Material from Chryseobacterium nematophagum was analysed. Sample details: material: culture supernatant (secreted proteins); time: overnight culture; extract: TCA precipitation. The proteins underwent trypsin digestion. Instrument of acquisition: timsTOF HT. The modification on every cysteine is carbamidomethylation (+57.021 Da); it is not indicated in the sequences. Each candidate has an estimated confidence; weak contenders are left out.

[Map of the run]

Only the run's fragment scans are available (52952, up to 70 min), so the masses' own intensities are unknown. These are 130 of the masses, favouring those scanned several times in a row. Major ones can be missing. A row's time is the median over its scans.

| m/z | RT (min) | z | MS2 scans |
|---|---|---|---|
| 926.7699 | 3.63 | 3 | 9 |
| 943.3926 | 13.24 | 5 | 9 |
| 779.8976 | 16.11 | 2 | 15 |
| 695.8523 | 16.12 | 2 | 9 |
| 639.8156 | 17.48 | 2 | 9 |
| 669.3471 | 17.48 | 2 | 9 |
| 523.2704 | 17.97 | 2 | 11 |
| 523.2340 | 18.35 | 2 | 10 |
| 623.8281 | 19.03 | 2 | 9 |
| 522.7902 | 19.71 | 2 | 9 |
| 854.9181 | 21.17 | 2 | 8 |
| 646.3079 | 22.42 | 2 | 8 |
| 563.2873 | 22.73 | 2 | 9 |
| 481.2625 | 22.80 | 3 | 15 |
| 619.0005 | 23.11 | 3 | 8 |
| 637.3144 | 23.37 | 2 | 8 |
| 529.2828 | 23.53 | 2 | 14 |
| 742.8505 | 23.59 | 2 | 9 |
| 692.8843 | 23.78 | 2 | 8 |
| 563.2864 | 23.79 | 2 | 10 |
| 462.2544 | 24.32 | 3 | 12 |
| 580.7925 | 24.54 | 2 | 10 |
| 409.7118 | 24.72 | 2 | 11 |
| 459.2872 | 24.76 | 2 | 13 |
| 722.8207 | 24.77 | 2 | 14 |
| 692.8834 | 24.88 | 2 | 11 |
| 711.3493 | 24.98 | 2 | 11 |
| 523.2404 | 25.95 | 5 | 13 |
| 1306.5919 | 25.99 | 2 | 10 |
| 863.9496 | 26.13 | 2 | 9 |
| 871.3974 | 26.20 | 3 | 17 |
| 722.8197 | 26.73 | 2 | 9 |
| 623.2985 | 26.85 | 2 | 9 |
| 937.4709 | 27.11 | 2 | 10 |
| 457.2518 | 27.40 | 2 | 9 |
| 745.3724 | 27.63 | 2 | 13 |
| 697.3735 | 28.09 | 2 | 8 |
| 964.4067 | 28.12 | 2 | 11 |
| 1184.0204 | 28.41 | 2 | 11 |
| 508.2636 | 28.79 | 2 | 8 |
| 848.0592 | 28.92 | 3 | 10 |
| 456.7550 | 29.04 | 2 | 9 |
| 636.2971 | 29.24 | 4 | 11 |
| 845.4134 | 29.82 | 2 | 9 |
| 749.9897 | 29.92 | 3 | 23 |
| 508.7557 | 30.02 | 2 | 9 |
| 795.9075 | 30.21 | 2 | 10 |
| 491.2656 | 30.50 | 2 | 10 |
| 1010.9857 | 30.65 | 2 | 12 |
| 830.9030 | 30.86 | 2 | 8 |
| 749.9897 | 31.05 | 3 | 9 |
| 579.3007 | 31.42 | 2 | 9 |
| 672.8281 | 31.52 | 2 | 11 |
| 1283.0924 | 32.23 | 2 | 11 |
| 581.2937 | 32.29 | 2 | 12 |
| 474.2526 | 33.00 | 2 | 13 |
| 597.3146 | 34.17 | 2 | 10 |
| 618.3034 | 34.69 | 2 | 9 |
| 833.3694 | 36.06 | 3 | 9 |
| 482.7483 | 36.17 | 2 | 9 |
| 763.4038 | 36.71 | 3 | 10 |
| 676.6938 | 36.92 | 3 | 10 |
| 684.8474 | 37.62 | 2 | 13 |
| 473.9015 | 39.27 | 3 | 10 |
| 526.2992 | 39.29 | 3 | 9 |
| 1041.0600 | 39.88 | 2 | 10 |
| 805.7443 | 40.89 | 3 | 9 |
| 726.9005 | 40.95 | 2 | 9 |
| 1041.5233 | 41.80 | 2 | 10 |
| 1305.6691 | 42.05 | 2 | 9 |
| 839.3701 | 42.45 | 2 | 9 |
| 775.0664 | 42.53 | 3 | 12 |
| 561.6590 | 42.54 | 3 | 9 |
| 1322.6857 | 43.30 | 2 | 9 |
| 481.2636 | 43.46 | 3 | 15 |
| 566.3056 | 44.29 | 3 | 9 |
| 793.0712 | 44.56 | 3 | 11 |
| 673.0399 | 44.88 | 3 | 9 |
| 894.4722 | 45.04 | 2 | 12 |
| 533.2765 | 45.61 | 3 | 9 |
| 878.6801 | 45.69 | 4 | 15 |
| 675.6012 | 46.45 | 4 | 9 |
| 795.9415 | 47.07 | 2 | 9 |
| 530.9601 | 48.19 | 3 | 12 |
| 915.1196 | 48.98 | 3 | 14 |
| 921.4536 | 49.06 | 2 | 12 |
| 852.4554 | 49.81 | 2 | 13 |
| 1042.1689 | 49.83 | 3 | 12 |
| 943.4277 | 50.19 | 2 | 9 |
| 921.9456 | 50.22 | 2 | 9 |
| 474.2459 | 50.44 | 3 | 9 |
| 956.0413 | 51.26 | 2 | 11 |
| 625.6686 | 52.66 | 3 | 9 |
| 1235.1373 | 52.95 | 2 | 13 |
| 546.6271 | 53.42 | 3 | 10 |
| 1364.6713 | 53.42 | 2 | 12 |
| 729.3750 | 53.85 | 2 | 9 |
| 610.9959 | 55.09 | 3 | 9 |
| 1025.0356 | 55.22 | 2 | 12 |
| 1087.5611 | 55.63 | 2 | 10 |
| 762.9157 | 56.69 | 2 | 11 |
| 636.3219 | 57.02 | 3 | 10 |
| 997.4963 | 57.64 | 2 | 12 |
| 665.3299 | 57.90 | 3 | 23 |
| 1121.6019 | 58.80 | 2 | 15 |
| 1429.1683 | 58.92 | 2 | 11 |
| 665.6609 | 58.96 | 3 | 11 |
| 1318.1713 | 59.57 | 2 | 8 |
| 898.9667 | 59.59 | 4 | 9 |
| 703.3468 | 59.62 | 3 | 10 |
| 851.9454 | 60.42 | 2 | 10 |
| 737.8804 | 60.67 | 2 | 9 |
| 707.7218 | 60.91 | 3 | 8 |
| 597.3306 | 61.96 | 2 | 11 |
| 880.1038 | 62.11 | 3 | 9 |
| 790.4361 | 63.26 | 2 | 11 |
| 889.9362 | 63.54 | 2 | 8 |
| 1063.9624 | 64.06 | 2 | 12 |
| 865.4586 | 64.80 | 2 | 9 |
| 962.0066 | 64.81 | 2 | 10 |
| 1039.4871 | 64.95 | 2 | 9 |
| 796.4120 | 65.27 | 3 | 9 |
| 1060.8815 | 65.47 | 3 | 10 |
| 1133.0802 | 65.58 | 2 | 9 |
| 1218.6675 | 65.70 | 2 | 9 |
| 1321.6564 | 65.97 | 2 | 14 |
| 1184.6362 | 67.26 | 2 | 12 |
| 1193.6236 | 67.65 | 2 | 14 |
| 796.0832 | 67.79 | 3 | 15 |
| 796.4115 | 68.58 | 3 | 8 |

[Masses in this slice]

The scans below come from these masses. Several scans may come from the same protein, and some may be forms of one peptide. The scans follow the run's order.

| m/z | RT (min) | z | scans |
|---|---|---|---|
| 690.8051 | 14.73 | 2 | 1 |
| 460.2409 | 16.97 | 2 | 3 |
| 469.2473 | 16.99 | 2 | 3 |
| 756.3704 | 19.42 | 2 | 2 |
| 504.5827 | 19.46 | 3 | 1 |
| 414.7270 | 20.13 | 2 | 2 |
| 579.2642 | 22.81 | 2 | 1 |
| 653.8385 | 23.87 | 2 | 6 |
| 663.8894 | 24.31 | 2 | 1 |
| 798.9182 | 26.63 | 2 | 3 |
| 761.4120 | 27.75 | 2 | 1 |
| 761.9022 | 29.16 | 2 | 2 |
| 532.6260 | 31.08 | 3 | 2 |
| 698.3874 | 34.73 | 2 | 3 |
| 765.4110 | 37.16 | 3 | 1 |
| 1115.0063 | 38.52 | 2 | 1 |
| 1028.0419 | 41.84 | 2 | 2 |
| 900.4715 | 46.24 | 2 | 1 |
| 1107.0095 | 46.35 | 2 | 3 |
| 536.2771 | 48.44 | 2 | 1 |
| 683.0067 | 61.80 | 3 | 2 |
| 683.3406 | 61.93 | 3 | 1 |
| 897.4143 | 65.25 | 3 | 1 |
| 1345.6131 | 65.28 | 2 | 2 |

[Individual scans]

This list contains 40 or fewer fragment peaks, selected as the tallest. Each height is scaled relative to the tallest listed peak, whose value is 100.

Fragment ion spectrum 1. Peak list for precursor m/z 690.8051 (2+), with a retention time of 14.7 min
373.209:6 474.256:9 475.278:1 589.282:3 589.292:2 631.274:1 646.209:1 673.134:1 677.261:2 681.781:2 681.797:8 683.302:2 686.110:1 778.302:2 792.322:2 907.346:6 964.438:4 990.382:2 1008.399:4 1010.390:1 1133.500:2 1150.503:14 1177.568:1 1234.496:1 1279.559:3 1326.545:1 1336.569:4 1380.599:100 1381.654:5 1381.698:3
Best match: TEGESCKN(deam)TPEK (confidence 99%)
From: Serotransferrin (TF, Q29443, Bos taurus), a common contaminant
Assignments:
| m/z | ion |
|---|---|
| 373.209 | y3 |
| 474.256 | y4 |
| 589.282 | y5 |
| 964.438 | y8 |
| 1150.503 | y10 |
| 1279.559 | y11 |
| 792.322 | b7 |
| 907.346 | b8 |
| 1008.399 | b9 |
| 1234.496 | b11 |
| 631.274 | y11-H2O++ |
| 646.209 | b6-H2O |
| 990.382 | b9-H2O |
| 681.797 | precursor-H2O++ |
| 1380.599 | precursor |

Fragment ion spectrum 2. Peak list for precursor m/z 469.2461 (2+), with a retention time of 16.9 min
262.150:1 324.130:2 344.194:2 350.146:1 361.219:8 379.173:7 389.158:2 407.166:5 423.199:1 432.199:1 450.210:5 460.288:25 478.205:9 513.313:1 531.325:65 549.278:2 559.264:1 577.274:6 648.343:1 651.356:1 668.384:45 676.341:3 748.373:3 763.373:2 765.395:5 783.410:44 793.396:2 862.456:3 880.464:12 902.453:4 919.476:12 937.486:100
Best match: GPN(deam)HAVVSR (confidence 99%)
From: Serotransferrin (TF, Q29443, Bos taurus), a common contaminant
Assignments:
| m/z | ion |
|---|---|
| 262.150 | y2 |
| 361.219 | y3 |
| 460.288 | y4 |
| 531.325 | y5 |
| 668.384 | y6 |
| 783.410 | y7 |
| 880.464 | y8 |
| 407.166 | b4 |
| 478.205 | b5 |
| 577.274 | b6 |
| 676.341 | b7 |
| 763.373 | b8 |
| 344.194 | y3-NH3 |
| 513.313 | y5-H2O |
| 651.356 | y6-NH3 |
| 765.395 | y7-H2O |
| 862.456 | y8-H2O |
| 389.158 | b4-H2O |
| 559.264 | b6-H2O |
| 379.173 | a4 |
| 450.210 | a5 |
| 549.278 | a6 |
| 648.343 | a7 |
| 937.486 | precursor |
| 324.130 | int(N(deam)HA) |
| 350.146 | int(PN(deam)H) |
| 423.199 | int(N(deam)HAV) |

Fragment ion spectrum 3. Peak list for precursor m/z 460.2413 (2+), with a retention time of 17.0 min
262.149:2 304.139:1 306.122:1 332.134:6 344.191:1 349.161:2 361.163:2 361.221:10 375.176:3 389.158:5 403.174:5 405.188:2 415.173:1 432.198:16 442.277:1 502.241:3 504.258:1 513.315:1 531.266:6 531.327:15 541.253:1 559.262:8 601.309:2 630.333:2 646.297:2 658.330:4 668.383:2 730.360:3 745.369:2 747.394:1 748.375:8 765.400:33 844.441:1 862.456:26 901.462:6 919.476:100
Relative to scan 2, the neutral mass is about 18.01 Da lighter. The peaks in common include that scan's y2, y3, y5 and y6. Moved by the same mass: scan 2's b4 to 389.158, b6 to 559.262, b7 to 658.330, b8 to 745.369, y7 to 765.400.
Best match: GPN(-nh3)HAVVSR (confidence 75%)
From: Serotransferrin (TF, Q29443, Bos taurus), a common contaminant, if the peptide is right
Assignments:
| m/z | ion |
|---|---|
| 262.149 | y2 |
| 361.221 | y3 |
| 531.327 | y5 |
| 668.383 | y6 |
| 765.400 | y7 |
| 862.456 | y8 |
| 389.158 | b4 |
| 559.262 | b6 |
| 658.330 | b7 |
| 745.369 | b8 |
| 344.191 | y3-NH3 |
| 442.277 | y4-H2O |
| 513.315 | y5-H2O |
| 747.394 | y7-H2O |
| 748.375 | y7-NH3 |
| 844.441 | y8-H2O |
| 541.253 | b6-H2O |
| 361.163 | a4 |
| 531.266 | a6 |
| 630.333 | a7 |
| 919.476 | precursor |
| 306.122 | int(N(-nh3)HA) |
| 332.134 | int(PN(-nh3)H) |
| 403.174 | int(PN(-nh3)HA) |
| 405.188 | int(N(-nh3)HAV) |
| 502.241 | int(PN(-nh3)HAV) |
| 601.309 | int(PN(-nh3)HAVV) |

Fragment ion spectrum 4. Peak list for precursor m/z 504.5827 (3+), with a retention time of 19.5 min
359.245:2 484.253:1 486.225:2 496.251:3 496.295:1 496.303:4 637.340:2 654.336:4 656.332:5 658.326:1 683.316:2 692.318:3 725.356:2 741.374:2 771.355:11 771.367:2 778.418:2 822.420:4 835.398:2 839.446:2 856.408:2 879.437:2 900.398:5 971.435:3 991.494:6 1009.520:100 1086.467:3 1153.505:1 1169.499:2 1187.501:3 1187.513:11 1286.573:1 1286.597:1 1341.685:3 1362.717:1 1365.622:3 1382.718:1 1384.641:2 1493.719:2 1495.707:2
Best match: KPVTDAEN(deam)CHLAR (confidence 99%)
From: Serotransferrin (TF, Q29443, Bos taurus), a common contaminant
Assignments:
| m/z | ion |
|---|---|
| 359.245 | y3 |
| 496.303 | y4 |
| 656.332 | y5 |
| 771.355 | y6 |
| 900.398 | y7 |
| 971.435 | y8 |
| 486.225 | y8++ |
| 1086.467 | y9 |
| 1187.513 | y10 |
| 1286.573 | y11 |
| 692.318 | y12++ |
| 741.374 | b7 |
| 856.408 | b8 |
| 1153.505 | b10 |
| 1169.499 | y10-H2O |
| 1365.622 | y12-H2O |
| 683.316 | y12-H2O++ |

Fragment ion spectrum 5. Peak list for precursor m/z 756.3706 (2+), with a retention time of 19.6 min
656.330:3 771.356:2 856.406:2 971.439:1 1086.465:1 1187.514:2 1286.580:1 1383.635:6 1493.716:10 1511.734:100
Same neutral mass as scan 4, at another charge and at about the same time. Shared peaks include scan 4's b8, y5, y6, y8, y9, y10 and y11.
Best match: KPVTDAEN(deam)CHLAR (confidence 99%)
From: Serotransferrin (TF, Q29443, Bos taurus), a common contaminant
Assignments:
| m/z | ion |
|---|---|
| 656.330 | y5 |
| 771.356 | y6 |
| 971.439 | y8 |
| 1086.465 | y9 |
| 1187.514 | y10 |
| 1286.580 | y11 |
| 1383.635 | y12 |
| 856.406 | b8 |
| 1511.734 | precursor |

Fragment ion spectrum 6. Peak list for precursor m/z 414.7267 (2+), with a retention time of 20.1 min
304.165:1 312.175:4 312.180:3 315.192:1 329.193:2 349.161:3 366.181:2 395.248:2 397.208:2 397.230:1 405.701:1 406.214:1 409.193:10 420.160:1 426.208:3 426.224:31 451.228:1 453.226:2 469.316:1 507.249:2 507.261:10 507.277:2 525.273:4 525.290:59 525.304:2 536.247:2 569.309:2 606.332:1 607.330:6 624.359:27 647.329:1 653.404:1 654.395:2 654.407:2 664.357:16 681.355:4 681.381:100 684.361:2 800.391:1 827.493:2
Best match: FGVVNHR (confidence 99%)
From: ROK family protein (D1632_01610, A0A3M7LF31)
Assignments:
| m/z | ion |
|---|---|
| 312.180 | y2 |
| 426.224 | y3 |
| 525.290 | y4 |
| 624.359 | y5 |
| 681.381 | y6 |
| 304.165 | b3 |
| 409.193 | y3-NH3 |
| 507.277 | y4-H2O |
| 607.330 | y5-NH3 |
| 664.357 | y6-NH3 |
| 406.214 | precursor-NH3++ |

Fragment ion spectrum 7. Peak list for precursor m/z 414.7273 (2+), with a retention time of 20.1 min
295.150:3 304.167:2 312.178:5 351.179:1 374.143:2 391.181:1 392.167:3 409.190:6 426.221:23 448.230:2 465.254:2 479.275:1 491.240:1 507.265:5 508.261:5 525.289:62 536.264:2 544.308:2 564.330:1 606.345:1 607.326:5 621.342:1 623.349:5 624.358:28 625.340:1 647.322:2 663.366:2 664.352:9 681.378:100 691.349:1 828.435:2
The same precursor as scan 6 and at about the same time. Recurring here: that scan's b3, y2, y3, y4, y5 and y6.
Best match: FGVVNHR (confidence 99%)
From: ROK family protein (D1632_01610, A0A3M7LF31)
Assignments:
| m/z | ion |
|---|---|
| 312.178 | y2 |
| 426.221 | y3 |
| 525.289 | y4 |
| 624.358 | y5 |
| 681.378 | y6 |
| 304.167 | b3 |
| 295.150 | y2-NH3 |
| 409.190 | y3-NH3 |
| 508.261 | y4-NH3 |
| 607.326 | y5-NH3 |
| 664.352 | y6-NH3 |
| 351.179 | int(VNH) |

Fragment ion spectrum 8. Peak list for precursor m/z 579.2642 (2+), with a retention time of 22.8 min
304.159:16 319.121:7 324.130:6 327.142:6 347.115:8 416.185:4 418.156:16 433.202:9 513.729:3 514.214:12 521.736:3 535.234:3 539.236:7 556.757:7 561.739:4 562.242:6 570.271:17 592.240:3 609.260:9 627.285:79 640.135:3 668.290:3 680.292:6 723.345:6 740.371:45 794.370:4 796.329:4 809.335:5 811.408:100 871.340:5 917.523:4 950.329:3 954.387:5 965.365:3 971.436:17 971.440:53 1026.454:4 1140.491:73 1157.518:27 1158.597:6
Best match: WCAIGHQ(deam)ER (confidence 98%)
From: Serotransferrin (TF, Q29443, Bos taurus), a common contaminant
Assignments:
| m/z | ion |
|---|---|
| 304.159 | y2 |
| 433.202 | y3 |
| 570.271 | y4 |
| 627.285 | y5 |
| 740.371 | y6 |
| 811.408 | y7 |
| 971.436 | y8 |
| 347.115 | b2 |
| 418.156 | b3 |
| 416.185 | y3-NH3 |
| 723.345 | y6-NH3 |
| 794.370 | y7-NH3 |
| 319.121 | a2 |
| 1157.518 | precursor |
| 324.130 | int(GHQ(deam)) |

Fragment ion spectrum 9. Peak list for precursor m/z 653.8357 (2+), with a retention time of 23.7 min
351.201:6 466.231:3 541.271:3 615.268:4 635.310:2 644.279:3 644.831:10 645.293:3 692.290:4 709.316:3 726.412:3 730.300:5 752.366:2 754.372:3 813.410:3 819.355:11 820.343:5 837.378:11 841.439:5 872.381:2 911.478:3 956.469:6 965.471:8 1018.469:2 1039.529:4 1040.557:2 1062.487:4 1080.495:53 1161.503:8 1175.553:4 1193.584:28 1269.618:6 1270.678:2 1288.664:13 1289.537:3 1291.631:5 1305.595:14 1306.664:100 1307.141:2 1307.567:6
Best match: ILN(deam)KQQDDFGK (confidence 99%)
From: Serotransferrin (TF, Q29443, Bos taurus), a common contaminant
Assignments:
| m/z | ion |
|---|---|
| 351.201 | y3 |
| 466.231 | y4 |
| 709.316 | y6 |
| 837.378 | y7 |
| 965.471 | y8 |
| 1080.495 | y9 |
| 1193.584 | y10 |
| 726.412 | b6 |
| 841.439 | b7 |
| 956.469 | b8 |
| 692.290 | y6-NH3 |
| 819.355 | y7-H2O |
| 820.343 | y7-NH3 |
| 1062.487 | y9-H2O |
| 1175.553 | y10-H2O |
| 644.831 | precursor-H2O++ |
| 1306.664 | precursor |

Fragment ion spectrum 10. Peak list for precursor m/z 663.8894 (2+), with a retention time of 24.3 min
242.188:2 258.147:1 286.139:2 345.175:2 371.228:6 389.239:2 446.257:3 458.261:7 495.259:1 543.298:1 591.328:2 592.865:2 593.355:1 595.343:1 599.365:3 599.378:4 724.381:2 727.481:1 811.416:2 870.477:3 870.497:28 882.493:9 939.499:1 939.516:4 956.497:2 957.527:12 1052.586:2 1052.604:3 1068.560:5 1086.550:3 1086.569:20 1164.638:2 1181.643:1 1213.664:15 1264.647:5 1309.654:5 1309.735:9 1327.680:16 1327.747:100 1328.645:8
Best match: unidentified

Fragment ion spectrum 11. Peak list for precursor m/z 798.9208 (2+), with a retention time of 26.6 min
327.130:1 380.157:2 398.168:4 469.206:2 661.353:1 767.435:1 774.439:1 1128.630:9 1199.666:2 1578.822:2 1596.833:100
Best match: unidentified

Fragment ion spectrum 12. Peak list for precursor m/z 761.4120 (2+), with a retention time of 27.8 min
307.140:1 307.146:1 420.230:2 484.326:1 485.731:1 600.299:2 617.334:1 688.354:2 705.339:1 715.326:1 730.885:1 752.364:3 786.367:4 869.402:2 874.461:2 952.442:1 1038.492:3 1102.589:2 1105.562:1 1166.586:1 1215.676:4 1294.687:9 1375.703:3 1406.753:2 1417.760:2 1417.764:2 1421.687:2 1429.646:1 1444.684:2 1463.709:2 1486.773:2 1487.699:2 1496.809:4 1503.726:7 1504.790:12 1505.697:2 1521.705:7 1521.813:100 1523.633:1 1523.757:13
Best match: NLKKENFEVLCK (confidence 90%)
From: Serotransferrin (TF, Q29443, Bos taurus), a common contaminant
Assignments:
| m/z | ion |
|---|---|
| 307.146 | y2 |
| 420.230 | y3 |
| 1038.492 | y8 |
| 1166.586 | y9 |
| 1294.687 | y10 |
| 484.326 | b4 |
| 1102.589 | b9 |
| 1215.676 | b10 |
| 1375.703 | b11 |
| 688.354 | b11++ |
| 1521.813 | precursor |

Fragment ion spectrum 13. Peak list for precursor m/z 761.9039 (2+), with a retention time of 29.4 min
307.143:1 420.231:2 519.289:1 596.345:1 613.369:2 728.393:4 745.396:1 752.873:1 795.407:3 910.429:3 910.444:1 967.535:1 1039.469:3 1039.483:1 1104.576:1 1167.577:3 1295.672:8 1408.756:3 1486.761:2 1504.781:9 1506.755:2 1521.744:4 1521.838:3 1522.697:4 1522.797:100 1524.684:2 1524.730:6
Relative to scan 12, the neutral mass is about 0.98 Da heavier. The peaks in common include that scan's y2 and y3. Shifted by that mass: scan 12's y8 to 1039.483, y9 to 1167.577, y10 to 1295.672.
Best match: NLKKEN(deam)FEVLCK (confidence 99%)
From: Serotransferrin (TF, Q29443, Bos taurus), a common contaminant
Assignments:
| m/z | ion |
|---|---|
| 307.143 | y2 |
| 420.231 | y3 |
| 519.289 | y4 |
| 795.407 | y6 |
| 910.429 | y7 |
| 1039.483 | y8 |
| 1167.577 | y9 |
| 1295.672 | y10 |
| 1408.756 | y11 |
| 613.369 | b5 |
| 728.393 | b6 |
| 596.345 | b5-NH3 |
| 1522.797 | precursor |

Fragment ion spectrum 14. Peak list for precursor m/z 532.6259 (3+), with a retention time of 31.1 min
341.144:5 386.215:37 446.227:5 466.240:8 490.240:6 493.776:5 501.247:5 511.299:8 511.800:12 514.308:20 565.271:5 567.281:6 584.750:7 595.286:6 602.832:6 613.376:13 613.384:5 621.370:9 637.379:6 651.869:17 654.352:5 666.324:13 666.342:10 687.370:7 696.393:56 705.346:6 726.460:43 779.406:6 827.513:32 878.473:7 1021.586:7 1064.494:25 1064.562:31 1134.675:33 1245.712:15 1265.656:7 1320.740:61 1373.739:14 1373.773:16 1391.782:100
Best match: GFAGELGHTIVKPGGR (confidence 99%)
From: ROK family protein (D1632_01610, A0A3M7LF31)
Assignments:
| m/z | ion |
|---|---|
| 386.215 | y4 |
| 514.308 | y5 |
| 613.376 | y6 |
| 726.460 | y7 |
| 827.513 | y8 |
| 1021.586 | y10 |
| 511.299 | y10++ |
| 1134.675 | y11 |
| 1320.740 | y13 |
| 1391.782 | y14 |
| 696.393 | y14++ |
| 654.352 | b13++ |
| 1245.712 | y12-H2O |
| 651.869 | y13-H2O++ |
| 1373.773 | y14-H2O |
| 1064.562 | b11-H2O |

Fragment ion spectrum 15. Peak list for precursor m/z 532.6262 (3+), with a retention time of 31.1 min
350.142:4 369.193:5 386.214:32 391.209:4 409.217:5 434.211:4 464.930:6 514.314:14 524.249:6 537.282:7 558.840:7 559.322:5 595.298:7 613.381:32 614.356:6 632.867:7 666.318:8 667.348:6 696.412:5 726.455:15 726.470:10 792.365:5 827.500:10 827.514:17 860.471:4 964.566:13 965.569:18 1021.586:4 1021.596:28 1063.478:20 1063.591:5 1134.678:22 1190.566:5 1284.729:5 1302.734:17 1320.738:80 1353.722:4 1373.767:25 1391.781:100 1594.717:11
Same precursor as scan 14 and at about the same time. Recurring here: that scan's y5, y6, y7, y8, y10, y11, y13 and y14.
Best match: GFAGELGHTIVKPGGR (confidence 99%)
From: ROK family protein (D1632_01610, A0A3M7LF31)
Assignments:
| m/z | ion |
|---|---|
| 386.214 | y4 |
| 514.314 | y5 |
| 613.381 | y6 |
| 726.455 | y7 |
| 827.514 | y8 |
| 964.566 | y9 |
| 1021.586 | y10 |
| 1134.678 | y11 |
| 1320.738 | y13 |
| 1391.781 | y14 |
| 369.193 | y4-NH3 |
| 558.840 | y11-H2O++ |
| 559.322 | y11-NH3++ |
| 1302.734 | y13-H2O |
| 1373.767 | y14-H2O |
| 409.217 | int(LGHT) |

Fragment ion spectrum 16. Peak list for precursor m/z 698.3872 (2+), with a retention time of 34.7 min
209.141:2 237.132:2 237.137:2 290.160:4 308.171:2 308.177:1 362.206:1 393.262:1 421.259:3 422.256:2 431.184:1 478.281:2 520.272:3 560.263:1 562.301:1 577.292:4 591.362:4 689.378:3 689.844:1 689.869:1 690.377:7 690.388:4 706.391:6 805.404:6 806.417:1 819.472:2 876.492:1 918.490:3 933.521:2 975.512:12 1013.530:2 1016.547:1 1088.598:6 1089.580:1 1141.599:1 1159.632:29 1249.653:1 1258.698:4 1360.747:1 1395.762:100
Best match: HVALGIDIGGTNTK (confidence 99%)
From: ROK family protein (D1632_01610, A0A3M7LF31)
Assignments:
| m/z | ion |
|---|---|
| 362.206 | y3 |
| 520.272 | y5 |
| 577.292 | y6 |
| 690.377 | y7 |
| 805.404 | y8 |
| 918.490 | y9 |
| 975.512 | y10 |
| 1088.598 | y11 |
| 1159.632 | y12 |
| 1258.698 | y13 |
| 237.137 | b2 |
| 308.171 | b3 |
| 421.259 | b4 |
| 478.281 | b5 |
| 591.362 | b6 |
| 706.391 | b7 |
| 819.472 | b8 |
| 876.492 | b9 |
| 933.521 | b10 |
| 1249.653 | b13 |
| 560.263 | y6-NH3 |
| 290.160 | b3-H2O |
| 1016.547 | b11-H2O |
| 209.141 | a2 |
| 393.262 | a4 |
| 689.378 | precursor-H2O++ |
| 689.869 | precursor-NH3++ |
| 1395.762 | precursor |

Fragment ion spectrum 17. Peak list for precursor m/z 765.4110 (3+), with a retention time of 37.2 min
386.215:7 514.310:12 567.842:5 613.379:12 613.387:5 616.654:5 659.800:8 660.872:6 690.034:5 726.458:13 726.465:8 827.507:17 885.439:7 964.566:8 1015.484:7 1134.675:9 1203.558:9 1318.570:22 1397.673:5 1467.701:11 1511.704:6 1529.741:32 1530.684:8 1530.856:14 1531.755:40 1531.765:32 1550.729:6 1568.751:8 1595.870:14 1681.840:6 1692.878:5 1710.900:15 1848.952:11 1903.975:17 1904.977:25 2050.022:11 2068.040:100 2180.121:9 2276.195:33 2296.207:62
Compared with scan 15, this peptide measures about 698.35 Da heavier. Recurring here: scan 15's y4, y5, y6, y7, y8, y9 and y11.
Best match: LIYGHDGFAGELGHTIVKPGGR (confidence 99%)
From: ROK family protein (D1632_01610, A0A3M7LF31)
Assignments:
| m/z | ion |
|---|---|
| 386.215 | y4 |
| 514.310 | y5 |
| 613.379 | y6 |
| 726.465 | y7 |
| 827.507 | y8 |
| 964.566 | y9 |
| 1134.675 | y11 |
| 567.842 | y11++ |
| 660.872 | y13++ |
| 1595.870 | y16 |
| 1710.900 | y17 |
| 1904.977 | y19 |
| 2068.040 | y20 |
| 1467.701 | b14 |
| 1568.751 | b15 |
| 1681.840 | b16 |
| 1692.878 | y17-H2O |
| 2050.022 | y20-H2O |
| 1550.729 | b15-H2O |

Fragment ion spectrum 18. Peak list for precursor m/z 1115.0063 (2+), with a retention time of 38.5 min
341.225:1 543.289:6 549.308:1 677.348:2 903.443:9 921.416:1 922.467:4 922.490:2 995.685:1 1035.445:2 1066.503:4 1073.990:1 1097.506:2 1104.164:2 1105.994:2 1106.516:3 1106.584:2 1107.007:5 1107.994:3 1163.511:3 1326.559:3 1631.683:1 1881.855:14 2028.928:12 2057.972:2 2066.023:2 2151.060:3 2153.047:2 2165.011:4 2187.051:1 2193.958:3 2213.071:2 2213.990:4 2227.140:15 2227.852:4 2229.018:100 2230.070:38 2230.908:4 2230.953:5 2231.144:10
Best match: AEFPESM(ox)LNQYPEESINSK (confidence 90%)
From: ROK family protein (D1632_01610, A0A3M7LF31)
Assignments:
| m/z | ion |
|---|---|
| 677.348 | y6 |
| 903.443 | y8 |
| 1066.503 | y9 |
| 2028.928 | y17 |
| 921.416 | b8 |
| 1035.445 | b9 |
| 1163.511 | b10 |
| 1326.559 | b11 |
| 1881.855 | b16 |
| 1105.994 | precursor-H2O++ |
| 2229.018 | precursor |

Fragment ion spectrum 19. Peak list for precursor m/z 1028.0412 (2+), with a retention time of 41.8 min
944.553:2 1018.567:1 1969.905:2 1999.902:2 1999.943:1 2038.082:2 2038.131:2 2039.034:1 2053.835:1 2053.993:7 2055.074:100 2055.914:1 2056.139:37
Best match: TVHECALKGDPIAIEVFR (confidence 60%)
From: ROK family protein (D1632_01610, A0A3M7LF31), if the peptide is right
Assignments:
| m/z | ion |
|---|---|
| 944.553 | y8 |
| 2055.074 | precursor |

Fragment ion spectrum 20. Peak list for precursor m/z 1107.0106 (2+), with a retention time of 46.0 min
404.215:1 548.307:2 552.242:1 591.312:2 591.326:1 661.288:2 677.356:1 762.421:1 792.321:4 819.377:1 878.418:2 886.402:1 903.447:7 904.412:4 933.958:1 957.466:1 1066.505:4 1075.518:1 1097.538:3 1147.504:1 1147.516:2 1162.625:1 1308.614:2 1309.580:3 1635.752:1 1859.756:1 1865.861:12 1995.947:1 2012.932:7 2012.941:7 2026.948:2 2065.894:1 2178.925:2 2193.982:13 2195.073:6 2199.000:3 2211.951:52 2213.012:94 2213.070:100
Relative to scan 18, the neutral mass is about 15.99 Da lighter. The peaks in common include scan 18's y6, y8 and y9. Shifted by that mass: that scan's b10 to 1147.504, b16 to 1865.861, y17 to 2012.932.
Best match: AEFPESMLNQYPEESINSK (confidence 90%)
From: ROK family protein (D1632_01610, A0A3M7LF31)
Assignments:
| m/z | ion |
|---|---|
| 548.307 | y5 |
| 677.356 | y6 |
| 903.447 | y8 |
| 1066.505 | y9 |
| 1308.614 | y11 |
| 2012.932 | y17 |
| 661.288 | b6 |
| 792.321 | b7 |
| 1147.504 | b10 |
| 1865.861 | b16 |
| 886.402 | y8-NH3 |
| 1995.947 | y17-NH3 |
| 2213.012 | precursor |

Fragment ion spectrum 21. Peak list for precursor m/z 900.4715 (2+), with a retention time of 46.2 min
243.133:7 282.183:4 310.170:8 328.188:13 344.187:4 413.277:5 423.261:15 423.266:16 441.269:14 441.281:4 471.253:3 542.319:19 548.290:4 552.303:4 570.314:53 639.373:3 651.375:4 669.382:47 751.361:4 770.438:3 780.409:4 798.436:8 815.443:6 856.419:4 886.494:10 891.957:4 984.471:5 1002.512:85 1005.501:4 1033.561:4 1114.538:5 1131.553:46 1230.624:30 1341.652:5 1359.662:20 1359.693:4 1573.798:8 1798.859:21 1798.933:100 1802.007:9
Best match: unassigned

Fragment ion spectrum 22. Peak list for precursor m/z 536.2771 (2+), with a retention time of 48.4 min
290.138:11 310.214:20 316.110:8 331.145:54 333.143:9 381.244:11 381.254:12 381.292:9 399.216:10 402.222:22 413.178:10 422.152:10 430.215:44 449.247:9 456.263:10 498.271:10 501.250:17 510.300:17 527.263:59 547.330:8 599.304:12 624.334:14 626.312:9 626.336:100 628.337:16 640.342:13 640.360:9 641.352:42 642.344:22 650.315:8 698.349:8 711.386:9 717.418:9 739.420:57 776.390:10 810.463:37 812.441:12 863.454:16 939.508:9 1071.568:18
Best match: CGLVPVLAEN (confidence 99%)
From: Serotransferrin (TF, Q29443, Bos taurus), a common contaminant
Assignments:
| m/z | ion |
|---|---|
| 333.143 | y3 |
| 642.344 | y6 |
| 331.145 | b3 |
| 430.215 | b4 |
| 527.263 | b5 |
| 626.336 | b6 |
| 739.420 | b7 |
| 810.463 | b8 |
| 939.508 | b9 |
| 316.110 | y3-NH3 |
| 624.334 | y6-H2O |
| 310.214 | int(LVP) |
| 381.254 | int(PVLA) |

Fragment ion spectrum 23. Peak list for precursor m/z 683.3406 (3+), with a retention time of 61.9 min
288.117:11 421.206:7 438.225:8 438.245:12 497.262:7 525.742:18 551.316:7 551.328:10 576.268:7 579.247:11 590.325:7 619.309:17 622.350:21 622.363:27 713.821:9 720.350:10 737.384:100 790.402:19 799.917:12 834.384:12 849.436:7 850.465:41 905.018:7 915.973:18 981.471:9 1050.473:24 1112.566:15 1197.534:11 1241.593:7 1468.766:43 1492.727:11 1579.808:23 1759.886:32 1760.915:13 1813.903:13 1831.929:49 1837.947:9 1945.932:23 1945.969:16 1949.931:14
Best match: TDAYQKVEDFIDALYQK at M+1 (confidence 90%)
From: ROK family protein (D1632_01610, A0A3M7LF31)
Assignments:
| m/z | ion |
|---|---|
| 551.316 | y4 |
| 622.350 | y5 |
| 737.384 | y6 |
| 850.465 | y7 |
| 1112.566 | y9 |
| 1241.593 | y10 |
| 1468.766 | y12 |
| 1759.886 | y14 |
| 915.973 | y15++ |
| 1945.969 | y16 |
| 288.117 | b3 |
| 579.247 | b5 |
| 1050.473 | b9 |
| 525.742 | b9++ |
| 1197.534 | b10 |
| 421.206 | y3-NH3 |
| 720.350 | y6-NH3 |
| 1579.808 | y13-NH3 |
| 790.402 | y13-NH3++ |
| 1813.903 | y15-NH3 |

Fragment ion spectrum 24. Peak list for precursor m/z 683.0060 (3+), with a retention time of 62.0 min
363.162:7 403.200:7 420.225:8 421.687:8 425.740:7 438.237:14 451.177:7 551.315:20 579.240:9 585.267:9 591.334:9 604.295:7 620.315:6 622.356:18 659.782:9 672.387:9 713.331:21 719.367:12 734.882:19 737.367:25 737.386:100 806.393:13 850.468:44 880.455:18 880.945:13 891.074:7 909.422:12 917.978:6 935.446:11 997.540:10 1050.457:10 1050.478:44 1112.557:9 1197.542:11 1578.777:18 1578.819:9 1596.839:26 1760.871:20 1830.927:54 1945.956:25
Best match: TDAYQKVEDFIDALYQK (confidence 99%)
From: ROK family protein (D1632_01610, A0A3M7LF31)
Assignments:
| m/z | ion |
|---|---|
| 438.237 | y3 |
| 551.315 | y4 |
| 622.356 | y5 |
| 737.386 | y6 |
| 850.468 | y7 |
| 425.740 | y7++ |
| 997.540 | y8 |
| 1112.557 | y9 |
| 734.882 | y12++ |
| 1596.839 | y13 |
| 880.455 | y14++ |
| 1830.927 | y15 |
| 1945.956 | y16 |
| 451.177 | b4 |
| 579.240 | b5 |
| 806.393 | b7 |
| 935.446 | b8 |
| 1050.478 | b9 |
| 1197.542 | b10 |
| 713.331 | b12++ |
| 420.225 | y3-H2O |
| 719.367 | y6-H2O |
| 1578.819 | y13-H2O |

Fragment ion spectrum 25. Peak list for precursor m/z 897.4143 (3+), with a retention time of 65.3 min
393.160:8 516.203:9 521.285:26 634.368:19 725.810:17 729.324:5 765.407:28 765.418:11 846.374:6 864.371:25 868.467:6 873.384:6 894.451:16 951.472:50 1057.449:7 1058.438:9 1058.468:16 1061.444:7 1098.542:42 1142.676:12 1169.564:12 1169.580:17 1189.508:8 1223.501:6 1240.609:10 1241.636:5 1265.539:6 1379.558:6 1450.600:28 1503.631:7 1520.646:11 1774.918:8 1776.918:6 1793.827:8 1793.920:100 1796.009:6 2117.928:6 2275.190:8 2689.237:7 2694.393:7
Best match: FNMPCTITNDANAAAFGEMLFGAAR (confidence 99%)
From: ROK family protein (D1632_01610, A0A3M7LF31)
Assignments:
| m/z | ion |
|---|---|
| 521.285 | y5 |
| 634.368 | y6 |
| 765.407 | y7 |
| 894.451 | y8 |
| 951.472 | y9 |
| 1098.542 | y10 |
| 1169.580 | y11 |
| 1240.609 | y12 |
| 393.160 | b3 |
| 864.371 | b7 |
| 1265.539 | b11 |
| 1379.558 | b12 |
| 1450.600 | b13 |
| 846.374 | b7-H2O |
| 1061.444 | b9-H2O |
| 1503.631 | b14-H2O |

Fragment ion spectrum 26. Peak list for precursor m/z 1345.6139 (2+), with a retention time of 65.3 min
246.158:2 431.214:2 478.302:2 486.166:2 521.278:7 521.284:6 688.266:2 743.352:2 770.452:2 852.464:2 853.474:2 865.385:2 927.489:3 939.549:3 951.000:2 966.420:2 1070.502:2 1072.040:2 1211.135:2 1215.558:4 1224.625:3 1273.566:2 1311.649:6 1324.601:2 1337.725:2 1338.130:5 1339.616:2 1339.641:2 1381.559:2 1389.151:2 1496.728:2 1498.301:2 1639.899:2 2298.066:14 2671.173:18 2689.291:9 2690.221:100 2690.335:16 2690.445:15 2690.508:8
Best match: FNMPCTITNDANAAAFGEMLFGAAR (confidence 60%)
From: ROK family protein (D1632_01610, A0A3M7LF31), if the peptide is right
Assignments:
| m/z | ion |
|---|---|
| 246.158 | y2 |
| 521.284 | y5 |
| 1311.649 | y13 |
| 1496.728 | y15 |
| 2298.066 | y22 |
| 2690.221 | precursor |

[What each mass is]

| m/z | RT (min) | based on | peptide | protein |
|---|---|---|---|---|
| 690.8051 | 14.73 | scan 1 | TEGESCKN(deam)TPEK | TF of Bos taurus, a contaminant |
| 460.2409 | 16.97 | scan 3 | GPN(-nh3)HAVVSR (uncertain) | TF of Bos taurus, a contaminant, if the peptide is right |
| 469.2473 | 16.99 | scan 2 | GPN(deam)HAVVSR | TF of Bos taurus, a contaminant |
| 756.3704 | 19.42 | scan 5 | KPVTDAEN(deam)CHLAR | TF of Bos taurus, a contaminant |
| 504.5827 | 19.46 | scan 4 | KPVTDAEN(deam)CHLAR | TF of Bos taurus, a contaminant |
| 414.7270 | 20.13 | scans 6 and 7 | FGVVNHR | ROK family protein (A0A3M7LF31) |
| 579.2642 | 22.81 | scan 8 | WCAIGHQ(deam)ER | TF of Bos taurus, a contaminant |
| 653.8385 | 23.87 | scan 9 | ILN(deam)KQQDDFGK | TF of Bos taurus, a contaminant |
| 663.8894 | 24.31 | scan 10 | no label | - |
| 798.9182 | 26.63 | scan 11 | no label | - |
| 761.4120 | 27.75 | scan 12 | NLKKENFEVLCK | TF of Bos taurus, a contaminant |
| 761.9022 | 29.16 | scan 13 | NLKKEN(deam)FEVLCK | TF of Bos taurus, a contaminant |
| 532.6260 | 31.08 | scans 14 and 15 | GFAGELGHTIVKPGGR | ROK family protein (A0A3M7LF31) |
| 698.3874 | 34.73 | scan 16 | HVALGIDIGGTNTK | ROK family protein (A0A3M7LF31) |
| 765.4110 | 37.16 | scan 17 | LIYGHDGFAGELGHTIVKPGGR | ROK family protein (A0A3M7LF31) |
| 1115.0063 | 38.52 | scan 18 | AEFPESM(ox)LNQYPEESINSK | ROK family protein (A0A3M7LF31) |
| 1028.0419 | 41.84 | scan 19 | TVHECALKGDPIAIEVFR (uncertain) | ROK family protein (A0A3M7LF31), if the peptide is right |
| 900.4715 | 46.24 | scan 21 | no label | - |
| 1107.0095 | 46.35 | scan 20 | AEFPESMLNQYPEESINSK | ROK family protein (A0A3M7LF31) |
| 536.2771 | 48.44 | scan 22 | CGLVPVLAEN | TF of Bos taurus, a contaminant |
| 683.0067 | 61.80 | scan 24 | TDAYQKVEDFIDALYQK | ROK family protein (A0A3M7LF31) |
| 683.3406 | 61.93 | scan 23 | TDAYQKVEDFIDALYQK at M+1 | ROK family protein (A0A3M7LF31) |
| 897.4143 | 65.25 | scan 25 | FNMPCTITNDANAAAFGEMLFGAAR | ROK family protein (A0A3M7LF31) |
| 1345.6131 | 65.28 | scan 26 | FNMPCTITNDANAAAFGEMLFGAAR (uncertain) | ROK family protein (A0A3M7LF31), if the peptide is right |

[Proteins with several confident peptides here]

- Scans 1, 2, 4, 5, 8, 9, 12, 13 and 22: 7 peptides of Serotransferrin (TF, Q29443, Bos taurus), a common contaminant. These scans cover residues 366-374, 424-433, 436-447, 579-590, 595-616 and 626-636 of its 704 residues. Scan 3 may belong here too.
- Scans 6, 7, 14, 15, 16, 17, 18, 20, 23, 24 and 25: 7 peptides of ROK family protein (D1632_01610, A0A3M7LF31). These scans cover residues 9-29, 40-56, 109-133, 157-178 and 207-225 of its 322 residues. Scans 19 and 26 may belong here too.